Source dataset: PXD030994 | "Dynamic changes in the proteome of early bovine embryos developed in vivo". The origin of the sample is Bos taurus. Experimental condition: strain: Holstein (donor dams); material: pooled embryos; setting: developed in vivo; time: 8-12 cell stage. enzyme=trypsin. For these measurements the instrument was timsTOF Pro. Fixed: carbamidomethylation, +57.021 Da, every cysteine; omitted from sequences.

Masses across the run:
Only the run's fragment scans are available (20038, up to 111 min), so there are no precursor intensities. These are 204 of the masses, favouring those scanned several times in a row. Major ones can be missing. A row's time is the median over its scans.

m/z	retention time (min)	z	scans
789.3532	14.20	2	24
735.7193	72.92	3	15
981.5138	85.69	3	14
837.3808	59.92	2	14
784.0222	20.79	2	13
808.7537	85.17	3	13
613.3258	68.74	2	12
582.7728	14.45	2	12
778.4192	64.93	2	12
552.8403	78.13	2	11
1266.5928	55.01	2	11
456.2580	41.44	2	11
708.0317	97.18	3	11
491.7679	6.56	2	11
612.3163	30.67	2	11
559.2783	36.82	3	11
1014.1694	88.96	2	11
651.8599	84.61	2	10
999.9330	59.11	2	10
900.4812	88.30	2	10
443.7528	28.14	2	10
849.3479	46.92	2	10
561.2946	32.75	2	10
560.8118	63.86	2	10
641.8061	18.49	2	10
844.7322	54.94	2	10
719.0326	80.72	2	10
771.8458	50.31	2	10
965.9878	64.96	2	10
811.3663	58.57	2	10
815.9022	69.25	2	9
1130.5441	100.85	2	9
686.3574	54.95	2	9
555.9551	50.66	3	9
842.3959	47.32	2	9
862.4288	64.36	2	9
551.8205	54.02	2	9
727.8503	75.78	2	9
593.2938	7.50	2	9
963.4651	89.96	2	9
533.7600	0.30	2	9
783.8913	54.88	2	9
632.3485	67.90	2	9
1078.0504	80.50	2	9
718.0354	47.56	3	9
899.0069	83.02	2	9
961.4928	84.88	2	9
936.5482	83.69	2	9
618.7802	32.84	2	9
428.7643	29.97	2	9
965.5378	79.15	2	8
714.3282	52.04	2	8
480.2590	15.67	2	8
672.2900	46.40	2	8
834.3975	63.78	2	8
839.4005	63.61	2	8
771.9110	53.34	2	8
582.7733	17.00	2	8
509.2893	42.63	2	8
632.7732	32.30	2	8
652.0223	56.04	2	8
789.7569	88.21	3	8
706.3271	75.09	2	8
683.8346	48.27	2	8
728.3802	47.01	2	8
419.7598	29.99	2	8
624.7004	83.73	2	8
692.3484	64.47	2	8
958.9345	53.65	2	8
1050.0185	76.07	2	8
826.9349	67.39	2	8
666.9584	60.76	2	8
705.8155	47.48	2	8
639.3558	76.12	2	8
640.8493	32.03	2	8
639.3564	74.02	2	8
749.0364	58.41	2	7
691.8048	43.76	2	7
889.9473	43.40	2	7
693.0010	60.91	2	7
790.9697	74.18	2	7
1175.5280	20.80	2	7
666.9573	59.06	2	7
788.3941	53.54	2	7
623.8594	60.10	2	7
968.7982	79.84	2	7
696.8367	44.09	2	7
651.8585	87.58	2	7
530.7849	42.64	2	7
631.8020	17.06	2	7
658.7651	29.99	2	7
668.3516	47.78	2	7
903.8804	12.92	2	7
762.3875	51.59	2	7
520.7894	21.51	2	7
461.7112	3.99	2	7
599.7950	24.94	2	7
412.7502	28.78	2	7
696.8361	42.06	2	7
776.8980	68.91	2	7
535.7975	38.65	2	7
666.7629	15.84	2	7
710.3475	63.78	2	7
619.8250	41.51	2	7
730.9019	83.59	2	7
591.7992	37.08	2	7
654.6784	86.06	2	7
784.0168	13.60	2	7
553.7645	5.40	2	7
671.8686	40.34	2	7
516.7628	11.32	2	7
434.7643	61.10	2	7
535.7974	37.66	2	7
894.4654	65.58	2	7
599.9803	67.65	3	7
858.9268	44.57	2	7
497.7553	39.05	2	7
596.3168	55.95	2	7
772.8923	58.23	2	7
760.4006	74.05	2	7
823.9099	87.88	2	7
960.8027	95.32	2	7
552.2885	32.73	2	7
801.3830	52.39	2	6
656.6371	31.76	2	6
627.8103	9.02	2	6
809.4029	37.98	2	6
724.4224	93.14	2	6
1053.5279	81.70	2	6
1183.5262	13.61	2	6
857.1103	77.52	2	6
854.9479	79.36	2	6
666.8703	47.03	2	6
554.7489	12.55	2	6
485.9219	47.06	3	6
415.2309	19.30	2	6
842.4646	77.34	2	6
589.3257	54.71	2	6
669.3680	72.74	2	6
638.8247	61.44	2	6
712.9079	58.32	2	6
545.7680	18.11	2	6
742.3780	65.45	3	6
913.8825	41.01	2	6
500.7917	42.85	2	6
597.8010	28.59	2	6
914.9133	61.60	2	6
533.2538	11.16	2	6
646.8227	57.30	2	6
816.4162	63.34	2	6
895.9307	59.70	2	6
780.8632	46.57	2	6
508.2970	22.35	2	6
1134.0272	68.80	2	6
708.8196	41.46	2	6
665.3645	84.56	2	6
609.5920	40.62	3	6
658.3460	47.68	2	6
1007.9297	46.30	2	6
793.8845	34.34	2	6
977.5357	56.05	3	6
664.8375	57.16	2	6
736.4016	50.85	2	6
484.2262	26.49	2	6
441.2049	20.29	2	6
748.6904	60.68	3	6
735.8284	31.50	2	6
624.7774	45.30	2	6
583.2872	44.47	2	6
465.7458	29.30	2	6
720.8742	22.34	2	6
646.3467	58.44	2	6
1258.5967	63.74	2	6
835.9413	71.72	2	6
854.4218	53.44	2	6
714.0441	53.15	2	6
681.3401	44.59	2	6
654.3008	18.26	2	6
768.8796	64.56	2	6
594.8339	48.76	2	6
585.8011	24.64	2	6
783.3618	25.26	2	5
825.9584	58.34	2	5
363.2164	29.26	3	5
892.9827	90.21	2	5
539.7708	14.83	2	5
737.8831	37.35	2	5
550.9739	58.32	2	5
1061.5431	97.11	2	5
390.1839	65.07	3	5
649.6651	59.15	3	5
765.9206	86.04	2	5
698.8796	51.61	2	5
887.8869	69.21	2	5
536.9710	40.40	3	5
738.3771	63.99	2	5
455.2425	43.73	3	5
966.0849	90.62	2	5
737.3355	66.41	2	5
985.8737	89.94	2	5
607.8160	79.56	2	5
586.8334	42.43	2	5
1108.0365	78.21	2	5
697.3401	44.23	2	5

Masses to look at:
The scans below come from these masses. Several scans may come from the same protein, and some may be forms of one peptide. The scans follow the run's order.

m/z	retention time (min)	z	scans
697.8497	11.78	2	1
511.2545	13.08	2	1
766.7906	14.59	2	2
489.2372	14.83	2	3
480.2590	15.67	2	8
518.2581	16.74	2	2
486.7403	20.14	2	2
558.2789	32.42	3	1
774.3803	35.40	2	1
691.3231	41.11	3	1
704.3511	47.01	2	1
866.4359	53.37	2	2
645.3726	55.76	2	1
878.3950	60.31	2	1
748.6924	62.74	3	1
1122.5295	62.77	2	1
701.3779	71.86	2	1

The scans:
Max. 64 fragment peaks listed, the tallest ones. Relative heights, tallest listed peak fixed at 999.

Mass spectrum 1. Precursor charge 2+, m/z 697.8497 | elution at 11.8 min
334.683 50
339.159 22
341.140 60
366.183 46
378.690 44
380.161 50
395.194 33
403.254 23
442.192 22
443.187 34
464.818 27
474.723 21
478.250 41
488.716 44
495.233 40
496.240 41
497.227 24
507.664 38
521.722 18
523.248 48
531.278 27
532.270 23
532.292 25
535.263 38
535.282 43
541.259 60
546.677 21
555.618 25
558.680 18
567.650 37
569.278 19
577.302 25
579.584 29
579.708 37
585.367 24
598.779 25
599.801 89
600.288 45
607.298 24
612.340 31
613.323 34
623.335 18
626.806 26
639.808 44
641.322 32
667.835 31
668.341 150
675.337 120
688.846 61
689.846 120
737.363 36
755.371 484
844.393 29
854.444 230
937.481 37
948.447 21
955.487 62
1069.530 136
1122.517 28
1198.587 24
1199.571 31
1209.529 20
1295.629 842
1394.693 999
Best match: VPENTVSHEVQR (99%)
Source protein: Cadherin 3 (CDH3, A0AAA9T6Z9)
Peak annotations:
1394.693,precursor
1295.629,y11
755.371,y6
854.444,y7
668.341,y5
1069.530,y9
599.801,y10++
955.487,y8
688.846,precursor-H2O++
541.259,b5
523.248,b5-H2O
639.808,y11-NH3++
488.716,b9-NH3++
535.282,y9++
478.250,y8++
937.481,y8-H2O
737.363,y6-H2O
531.278,y4
497.227,b9++
1198.587,y10
442.192,int. PENT

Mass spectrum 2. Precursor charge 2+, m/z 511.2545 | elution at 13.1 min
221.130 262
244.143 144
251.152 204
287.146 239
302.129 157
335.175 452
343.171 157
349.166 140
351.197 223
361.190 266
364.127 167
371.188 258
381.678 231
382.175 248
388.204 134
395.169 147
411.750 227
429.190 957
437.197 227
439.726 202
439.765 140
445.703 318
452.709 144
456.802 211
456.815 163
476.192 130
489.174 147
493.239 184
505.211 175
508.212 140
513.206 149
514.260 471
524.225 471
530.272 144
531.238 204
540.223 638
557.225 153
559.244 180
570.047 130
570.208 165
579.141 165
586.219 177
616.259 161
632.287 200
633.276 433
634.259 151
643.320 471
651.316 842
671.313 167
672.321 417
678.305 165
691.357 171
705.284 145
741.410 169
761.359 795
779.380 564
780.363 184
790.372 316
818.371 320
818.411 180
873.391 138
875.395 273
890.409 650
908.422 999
Best match: IEQHYFGK (99%)
Source protein: Metaxin-2 (MTX2, F6RBN9)
Peak annotations:
908.422,y7
429.190,b7-H2O++
651.316,y5
890.409,y7-H2O
779.380,y6
514.260,y4
818.371,b6
445.703,y7-H2O++
875.395,b7
371.188,b3
381.678,y6-NH3++
351.197,y3
505.211,int. HYFG
671.313,b5

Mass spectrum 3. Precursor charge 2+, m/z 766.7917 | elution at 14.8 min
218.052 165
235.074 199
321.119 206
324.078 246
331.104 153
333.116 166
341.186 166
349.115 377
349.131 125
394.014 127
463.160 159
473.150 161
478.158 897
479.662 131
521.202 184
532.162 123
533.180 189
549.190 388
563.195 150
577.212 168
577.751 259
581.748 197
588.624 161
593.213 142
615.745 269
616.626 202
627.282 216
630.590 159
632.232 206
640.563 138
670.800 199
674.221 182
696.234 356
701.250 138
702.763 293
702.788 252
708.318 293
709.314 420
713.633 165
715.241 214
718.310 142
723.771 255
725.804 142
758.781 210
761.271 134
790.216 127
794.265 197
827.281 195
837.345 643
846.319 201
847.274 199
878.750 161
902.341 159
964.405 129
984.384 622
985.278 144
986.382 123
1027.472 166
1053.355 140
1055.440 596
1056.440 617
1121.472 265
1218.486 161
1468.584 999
Best match: no peptide assigned

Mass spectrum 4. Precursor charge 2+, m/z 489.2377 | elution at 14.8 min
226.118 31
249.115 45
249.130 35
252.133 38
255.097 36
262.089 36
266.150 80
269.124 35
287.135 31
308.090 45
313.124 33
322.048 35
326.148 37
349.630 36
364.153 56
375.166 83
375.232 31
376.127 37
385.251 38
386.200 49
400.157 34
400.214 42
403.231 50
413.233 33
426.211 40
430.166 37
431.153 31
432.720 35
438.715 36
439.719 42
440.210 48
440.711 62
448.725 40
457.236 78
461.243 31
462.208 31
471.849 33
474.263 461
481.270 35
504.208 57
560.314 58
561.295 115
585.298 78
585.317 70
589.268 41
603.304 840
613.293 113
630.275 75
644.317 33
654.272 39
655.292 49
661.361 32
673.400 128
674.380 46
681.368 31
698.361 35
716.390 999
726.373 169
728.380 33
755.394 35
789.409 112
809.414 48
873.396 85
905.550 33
Best match: NM(+15.99)LEAVER (99%)
Source protein: Oxysterol-binding protein (OSBPL1A, A0A3Q1MG93)
Peak annotations:
716.390,y6
603.304,y5
474.263,y4
375.166,b3
457.236,y4-NH3
585.298,y5-H2O
504.208,b4
403.231,y3
386.200,y3-NH3
440.210,b4-CH4SO
413.233,int. LEAV
287.135,y2-NH3

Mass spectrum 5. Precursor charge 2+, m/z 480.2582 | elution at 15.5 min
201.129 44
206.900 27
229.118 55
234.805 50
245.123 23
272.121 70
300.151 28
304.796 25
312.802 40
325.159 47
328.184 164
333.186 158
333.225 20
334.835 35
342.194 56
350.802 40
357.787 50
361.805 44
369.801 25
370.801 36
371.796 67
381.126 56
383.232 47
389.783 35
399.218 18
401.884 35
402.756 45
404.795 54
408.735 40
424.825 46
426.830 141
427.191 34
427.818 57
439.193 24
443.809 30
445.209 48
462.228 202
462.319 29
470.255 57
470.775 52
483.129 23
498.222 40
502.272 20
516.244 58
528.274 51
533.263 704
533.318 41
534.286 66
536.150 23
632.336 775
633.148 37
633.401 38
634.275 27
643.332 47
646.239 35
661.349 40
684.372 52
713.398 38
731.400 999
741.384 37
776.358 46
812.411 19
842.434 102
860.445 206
Best match: VEVVAEASR (99%)
Source protein: Oxysterol-binding protein (OSBPL1A, A0A3Q1MG93)
Peak annotations:
731.400,y7
632.336,y6
533.263,y5
860.445,y8
462.228,y4
328.184,b3
333.186,y3
842.434,y8-H2O
272.121,int. AEA
516.244,y5-NH3
229.118,b2
445.209,y4-NH3
713.398,y7-H2O
245.123,y2-NH3
399.218,int. EVVA

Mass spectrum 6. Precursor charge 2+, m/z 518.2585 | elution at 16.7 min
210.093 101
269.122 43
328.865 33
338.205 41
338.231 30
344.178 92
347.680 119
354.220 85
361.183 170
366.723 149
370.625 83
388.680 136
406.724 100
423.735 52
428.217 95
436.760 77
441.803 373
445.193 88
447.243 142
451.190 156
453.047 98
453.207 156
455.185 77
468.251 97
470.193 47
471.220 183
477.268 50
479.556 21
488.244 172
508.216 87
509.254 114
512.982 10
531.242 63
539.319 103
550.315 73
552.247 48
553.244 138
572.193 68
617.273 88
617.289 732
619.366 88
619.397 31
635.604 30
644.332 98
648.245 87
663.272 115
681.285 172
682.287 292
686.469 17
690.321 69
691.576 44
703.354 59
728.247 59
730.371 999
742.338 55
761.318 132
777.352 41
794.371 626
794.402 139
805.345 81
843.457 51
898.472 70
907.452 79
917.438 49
Best match: QLLETM(+15.99)ER (99%)
Source protein: Oxysterol-binding protein (OSBPL1A, A0A3Q1MG93)
Peak annotations:
730.371,y6-CH4SO
617.289,y5-CH4SO
794.371,y6
488.244,y4-CH4SO
681.285,y5
451.190,y3
388.680,y6-H2O++
663.272,y5-H2O
509.254,precursor-H2O++
907.452,y7
843.457,y7-CH4SO
552.247,y4
338.205,b3-NH3
777.352,y6-NH3

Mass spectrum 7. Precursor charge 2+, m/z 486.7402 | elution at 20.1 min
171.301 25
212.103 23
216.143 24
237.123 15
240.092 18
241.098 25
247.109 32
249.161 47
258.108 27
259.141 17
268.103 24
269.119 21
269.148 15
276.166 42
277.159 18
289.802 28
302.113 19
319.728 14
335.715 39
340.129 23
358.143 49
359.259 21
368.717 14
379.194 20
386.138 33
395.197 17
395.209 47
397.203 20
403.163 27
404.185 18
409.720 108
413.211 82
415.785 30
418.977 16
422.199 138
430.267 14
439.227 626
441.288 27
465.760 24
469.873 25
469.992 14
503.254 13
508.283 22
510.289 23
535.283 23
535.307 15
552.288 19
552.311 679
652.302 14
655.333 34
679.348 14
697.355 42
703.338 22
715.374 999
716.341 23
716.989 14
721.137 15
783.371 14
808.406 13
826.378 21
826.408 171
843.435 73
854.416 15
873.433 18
Best match: EQYLYTR (99%)
Source protein: Mitochondrial inner membrane m-AAA protease component AFG3L2 (AFG3L2, Q2KJI7)
Peak annotations:
715.374,y5
552.311,y4
439.227,y3
826.408,y6-NH3
422.199,y3-NH3
413.211,y6-H2O++
843.435,y6
276.166,y2
403.163,b3-H2O
258.108,b2
535.283,y4-NH3
259.141,y2-NH3

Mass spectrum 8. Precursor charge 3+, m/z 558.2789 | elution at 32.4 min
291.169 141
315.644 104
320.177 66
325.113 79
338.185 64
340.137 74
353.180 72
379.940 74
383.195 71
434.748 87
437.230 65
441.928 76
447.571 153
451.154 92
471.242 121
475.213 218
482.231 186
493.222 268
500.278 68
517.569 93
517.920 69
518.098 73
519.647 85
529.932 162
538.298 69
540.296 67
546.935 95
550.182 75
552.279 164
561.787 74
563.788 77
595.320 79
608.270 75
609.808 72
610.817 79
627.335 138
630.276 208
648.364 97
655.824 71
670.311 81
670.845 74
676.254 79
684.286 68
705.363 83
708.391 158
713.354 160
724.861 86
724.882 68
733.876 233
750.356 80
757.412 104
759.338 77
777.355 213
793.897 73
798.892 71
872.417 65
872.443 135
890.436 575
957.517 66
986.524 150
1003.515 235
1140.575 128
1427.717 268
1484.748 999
Best match: STGSSLHILFHSDGSK (99%)
Source protein: Inactive serine protease PAMR1 (PAMR1, Q5E9P5)
Peak annotations:
1484.748,y14
890.436,y8
493.222,y5
1427.717,y13
1003.515,y9
733.876,y14-H2O++
475.213,y5-H2O
777.355,y7
630.276,y6
552.279,precursor-H2O+++
291.169,y3
627.335,y11++
1140.575,y10
315.644,y6++
705.363,y13-H2O++
670.311,b7
759.338,y7-H2O
561.787,y10-H2O++
670.845,y12++
383.195,b8-H2O++
872.417,y8-H2O

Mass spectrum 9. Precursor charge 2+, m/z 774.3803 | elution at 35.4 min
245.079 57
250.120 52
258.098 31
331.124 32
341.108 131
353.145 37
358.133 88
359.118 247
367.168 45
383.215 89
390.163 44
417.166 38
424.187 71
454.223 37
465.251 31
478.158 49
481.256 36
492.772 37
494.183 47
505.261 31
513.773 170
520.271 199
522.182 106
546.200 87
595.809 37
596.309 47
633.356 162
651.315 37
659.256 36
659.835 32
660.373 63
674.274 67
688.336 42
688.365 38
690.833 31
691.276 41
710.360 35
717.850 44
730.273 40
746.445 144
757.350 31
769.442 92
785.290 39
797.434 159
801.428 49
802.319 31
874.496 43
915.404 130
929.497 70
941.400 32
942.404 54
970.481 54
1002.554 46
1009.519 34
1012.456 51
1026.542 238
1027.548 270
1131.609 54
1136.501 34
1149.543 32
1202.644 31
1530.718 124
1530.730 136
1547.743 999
Best match: (+42.01)-STDAEQQLLHHAR (99%)
Source protein: Oxysterol-binding protein (OSBPL1A, A0A3Q1MG93)
Peak annotations:
520.271,y4
633.356,y5
746.445,y6
915.404,b8
383.215,y3
546.200,b5
674.274,b6
1131.609,y9
1002.554,y8
874.496,y7
785.290,b7-NH3
417.166,b4
1202.644,y10
802.319,b7

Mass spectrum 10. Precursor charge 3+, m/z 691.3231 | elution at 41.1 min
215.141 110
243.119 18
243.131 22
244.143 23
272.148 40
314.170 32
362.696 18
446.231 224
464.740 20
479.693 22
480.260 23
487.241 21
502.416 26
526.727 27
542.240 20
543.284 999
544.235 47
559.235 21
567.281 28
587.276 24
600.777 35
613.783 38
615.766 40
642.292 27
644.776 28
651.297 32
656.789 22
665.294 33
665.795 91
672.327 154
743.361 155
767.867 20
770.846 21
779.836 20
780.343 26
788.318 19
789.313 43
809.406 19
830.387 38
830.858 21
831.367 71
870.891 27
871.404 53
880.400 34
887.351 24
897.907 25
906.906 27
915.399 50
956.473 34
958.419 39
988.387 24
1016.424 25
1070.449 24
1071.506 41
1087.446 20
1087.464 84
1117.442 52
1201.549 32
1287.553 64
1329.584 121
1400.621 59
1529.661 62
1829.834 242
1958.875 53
Best match: LEAVTAHSFDEEAEPPSSR (99%)
Source protein: Oxysterol-binding protein (OSBPL1A, A0A3Q1MG93)
Peak annotations:
543.284,y5
1829.834,y17
446.231,y4
743.361,y7
672.327,y6
1329.584,b12
215.141,a2
1529.661,b14
1400.621,b13
1958.875,y18
915.399,y17++
1071.506,b10
272.148,y5++
600.777,b11++
956.473,b9
665.294,b12++
314.170,b3
906.906,y17-NH3++
870.891,y16-H2O++
780.343,y14++ isotope
244.143,y2-H2O
243.131,b2
779.836,y14++
809.406,b8

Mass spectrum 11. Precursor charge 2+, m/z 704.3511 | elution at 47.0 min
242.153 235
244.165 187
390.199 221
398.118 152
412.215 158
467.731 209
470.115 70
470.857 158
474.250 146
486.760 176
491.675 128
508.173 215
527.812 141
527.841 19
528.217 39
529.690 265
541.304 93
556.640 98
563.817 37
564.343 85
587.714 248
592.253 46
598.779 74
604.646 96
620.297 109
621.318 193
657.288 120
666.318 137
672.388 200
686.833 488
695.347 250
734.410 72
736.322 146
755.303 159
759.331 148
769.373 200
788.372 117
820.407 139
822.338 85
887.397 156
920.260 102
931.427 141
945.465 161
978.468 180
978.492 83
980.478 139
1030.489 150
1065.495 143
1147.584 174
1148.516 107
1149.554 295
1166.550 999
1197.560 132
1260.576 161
Best match: LQTSDELFTEPK (99%)
Source protein: RAD50-interacting protein 1 (RINT1, Q08DT8)
Peak annotations:
1166.550,y10
695.347,precursor-H2O++
242.153,b2
390.199,int. ELF
769.373,b7-H2O
621.318,y5
244.165,y2
978.468,y8
412.215,b4-H2O
474.250,y4
1065.495,y9
1148.516,y10-H2O
734.410,y6
528.217,b5-NH3

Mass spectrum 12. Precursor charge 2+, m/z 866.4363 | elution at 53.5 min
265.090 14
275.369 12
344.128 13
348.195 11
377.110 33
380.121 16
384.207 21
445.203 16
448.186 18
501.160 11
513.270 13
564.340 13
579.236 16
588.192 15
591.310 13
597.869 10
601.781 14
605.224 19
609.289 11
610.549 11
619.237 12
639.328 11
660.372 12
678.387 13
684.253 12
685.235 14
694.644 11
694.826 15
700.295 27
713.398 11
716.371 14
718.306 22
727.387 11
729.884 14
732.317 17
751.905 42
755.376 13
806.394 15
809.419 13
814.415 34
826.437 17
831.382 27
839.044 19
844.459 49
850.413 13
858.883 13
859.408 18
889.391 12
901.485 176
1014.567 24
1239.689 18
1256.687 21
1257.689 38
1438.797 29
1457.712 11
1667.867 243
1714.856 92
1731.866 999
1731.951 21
Best match: NDM(+15.99)VELLGPRPFAEK (99%)
Source protein: Mitochondrial inner membrane m-AAA protease component AFG3L2 (AFG3L2, Q2KJI7)
Peak annotations:
1731.866,precursor
901.485,y8
844.459,y7
751.905,y13++
377.110,b3
1438.797,y13-CH4SO
700.295,b6-H2O
831.382,b7
1014.567,y9
718.306,b6
1256.687,y11
605.224,b5
1239.689,y11-NH3
588.192,b5-NH3
678.387,y12++
564.340,y10++
591.310,y5
809.419,y14++

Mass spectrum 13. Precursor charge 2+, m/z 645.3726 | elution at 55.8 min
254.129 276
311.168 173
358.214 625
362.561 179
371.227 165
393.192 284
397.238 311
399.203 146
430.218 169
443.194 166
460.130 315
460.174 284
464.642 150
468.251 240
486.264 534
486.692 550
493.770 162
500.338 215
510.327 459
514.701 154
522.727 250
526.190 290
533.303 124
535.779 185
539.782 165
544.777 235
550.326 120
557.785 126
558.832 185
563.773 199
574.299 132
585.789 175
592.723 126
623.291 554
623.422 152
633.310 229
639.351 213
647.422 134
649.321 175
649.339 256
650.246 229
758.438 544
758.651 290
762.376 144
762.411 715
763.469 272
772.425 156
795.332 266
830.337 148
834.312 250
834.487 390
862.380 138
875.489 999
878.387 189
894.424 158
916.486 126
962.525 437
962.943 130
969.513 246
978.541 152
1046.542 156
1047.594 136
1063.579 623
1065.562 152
Best match: LITSIIYPQNK (99%)
Source protein: Calpain-7 (CAPN7, E1BIX3)
Peak annotations:
875.489,y7
762.411,y6
1063.579,y9
486.264,y4
510.327,b5-H2O
962.525,y8
397.238,b4-H2O
649.339,y5
468.251,y4-H2O
1046.542,y9-NH3
623.422,b6-H2O

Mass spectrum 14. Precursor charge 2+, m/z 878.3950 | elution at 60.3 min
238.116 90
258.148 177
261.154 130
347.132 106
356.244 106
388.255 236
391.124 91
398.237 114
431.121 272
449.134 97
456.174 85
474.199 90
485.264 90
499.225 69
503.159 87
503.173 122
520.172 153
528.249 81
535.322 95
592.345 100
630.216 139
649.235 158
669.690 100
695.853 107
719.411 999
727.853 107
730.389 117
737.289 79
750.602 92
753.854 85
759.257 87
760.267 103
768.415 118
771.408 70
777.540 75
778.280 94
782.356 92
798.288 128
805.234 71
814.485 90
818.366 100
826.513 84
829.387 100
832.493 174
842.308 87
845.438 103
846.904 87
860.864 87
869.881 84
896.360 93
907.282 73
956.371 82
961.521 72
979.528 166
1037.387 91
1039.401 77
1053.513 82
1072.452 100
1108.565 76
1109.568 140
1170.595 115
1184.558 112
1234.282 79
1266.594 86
Best match: EGDM(+15.99)AQEM(+15.99)LPSFLQK (99%)
Source protein: Oxysterol-binding protein (OSBPL1A, A0A3Q1MG93)
Peak annotations:
719.411,y6
431.121,b4-H2O
388.255,y3
258.148,y2-NH3
832.493,y7
979.528,y8
520.172,b5
630.216,b6-H2O
695.853,y12-CH4SO++
727.853,y12++
449.134,b4
535.322,y4
1037.387,b9
814.485,y7-H2O
759.257,b7-H2O
456.174,b5-CH4SO
869.881,precursor-NH3++
1108.565,y9
907.282,b8-NH3
961.521,y8-H2O

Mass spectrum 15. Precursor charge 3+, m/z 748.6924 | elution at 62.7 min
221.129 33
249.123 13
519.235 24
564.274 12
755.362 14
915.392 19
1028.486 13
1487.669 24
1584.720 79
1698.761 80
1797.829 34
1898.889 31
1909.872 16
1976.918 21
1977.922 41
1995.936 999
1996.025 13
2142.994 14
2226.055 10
Best match: TFPTVNPSTGDVICHVAEGDK (99%)
Source protein: Aldehyde dehydrogenase, mitochondrial (ALDH2, P20000)
Peak annotations:
1995.936,y19
1698.761,y16
1584.720,y15
1977.922,y19-H2O
1797.829,y17
221.129,a2
1898.889,y18
1487.669,y14
519.235,y5
915.392,y8
2142.994,y20
755.362,y7
249.123,b2
564.274,y10++

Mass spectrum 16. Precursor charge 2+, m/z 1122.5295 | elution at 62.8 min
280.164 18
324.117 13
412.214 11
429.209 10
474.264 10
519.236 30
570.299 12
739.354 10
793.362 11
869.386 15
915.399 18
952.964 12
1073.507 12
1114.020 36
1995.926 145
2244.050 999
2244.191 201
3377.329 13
The same neutral mass as scan 15, at another charge and at about the same time. The peaks in common include scan 15's y5, y8 and y19.
Best match: TFPTVNPSTGDVICHVAEGDK (60%); alternatively none of these (40%)
Source protein: Aldehyde dehydrogenase, mitochondrial (ALDH2, P20000), if the peptide is right
Peak annotations:
2244.050,precursor
1995.926,y19
1114.020,precursor-NH3++
519.236,y5
915.399,y8
429.209,b4-H2O

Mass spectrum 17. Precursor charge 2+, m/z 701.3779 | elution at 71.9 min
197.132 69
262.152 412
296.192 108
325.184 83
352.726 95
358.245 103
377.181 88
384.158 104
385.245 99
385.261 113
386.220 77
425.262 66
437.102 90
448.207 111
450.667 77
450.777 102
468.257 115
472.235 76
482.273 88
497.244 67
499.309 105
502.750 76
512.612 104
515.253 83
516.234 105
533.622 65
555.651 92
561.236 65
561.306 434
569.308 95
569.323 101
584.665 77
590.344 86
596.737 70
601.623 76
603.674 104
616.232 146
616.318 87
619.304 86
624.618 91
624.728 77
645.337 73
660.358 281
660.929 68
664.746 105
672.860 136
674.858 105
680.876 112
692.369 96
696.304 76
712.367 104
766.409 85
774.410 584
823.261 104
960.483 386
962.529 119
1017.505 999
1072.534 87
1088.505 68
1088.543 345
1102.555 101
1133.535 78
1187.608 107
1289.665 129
Best match: ITVAGWNVLADSR (99%)
Source protein: Inactive serine protease PAMR1 (PAMR1, Q5E9P5)
Peak annotations:
1017.505,y9
774.410,y7
561.306,y5
262.152,y2
960.483,y8
1088.543,y10
660.358,y6
448.207,y4
296.192,b3-H2O
1187.608,y11
385.245,b4
692.369,precursor-H2O++
377.181,y3
472.235,y8-NH3++
197.132,b2-H2O

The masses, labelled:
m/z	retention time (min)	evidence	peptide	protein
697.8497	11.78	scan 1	VPENTVSHEVQR	CDH3
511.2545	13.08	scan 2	IEQHYFGK	MTX2
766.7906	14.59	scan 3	unassigned	-
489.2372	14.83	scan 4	NM(+15.99)LEAVER	OSBPL1A
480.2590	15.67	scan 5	VEVVAEASR	OSBPL1A
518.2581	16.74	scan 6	QLLETM(+15.99)ER	OSBPL1A
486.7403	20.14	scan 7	EQYLYTR	AFG3L2
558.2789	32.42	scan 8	STGSSLHILFHSDGSK	PAMR1
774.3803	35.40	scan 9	(+42.01)-STDAEQQLLHHAR	OSBPL1A
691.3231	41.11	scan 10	LEAVTAHSFDEEAEPPSSR	OSBPL1A
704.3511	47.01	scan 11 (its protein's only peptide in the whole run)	LQTSDELFTEPK	RINT1 (rests on one peptide)
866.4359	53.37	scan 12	NDM(+15.99)VELLGPRPFAEK	AFG3L2
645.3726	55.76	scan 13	LITSIIYPQNK	CAPN7
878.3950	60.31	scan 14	EGDM(+15.99)AQEM(+15.99)LPSFLQK	OSBPL1A
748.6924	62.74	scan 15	TFPTVNPSTGDVICHVAEGDK	ALDH2
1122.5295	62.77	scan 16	TFPTVNPSTGDVICHVAEGDK (uncertain)	ALDH2, if the peptide is right
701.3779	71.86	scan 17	ITVAGWNVLADSR	PAMR1

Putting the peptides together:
- Scans 4, 5, 6, 9, 10 and 14: 6 peptides of Oxysterol-binding protein (OSBPL1A, A0A3Q1MG93). These scans cover residues 2-14, 23-30, 128-135, 386-409 and 554-572 of its 1012 residues.
- Scans 7 and 12: 2 peptides of Mitochondrial inner membrane m-AAA protease component AFG3L2 (AFG3L2, Q2KJI7). These scans cover residues 613-619 and 740-754 of its 805 residues.
- Scans 8 and 17: 2 peptides of Inactive serine protease PAMR1 (PAMR1, Q5E9P5). These scans cover residues 209-224 and 596-608 of its 720 residues.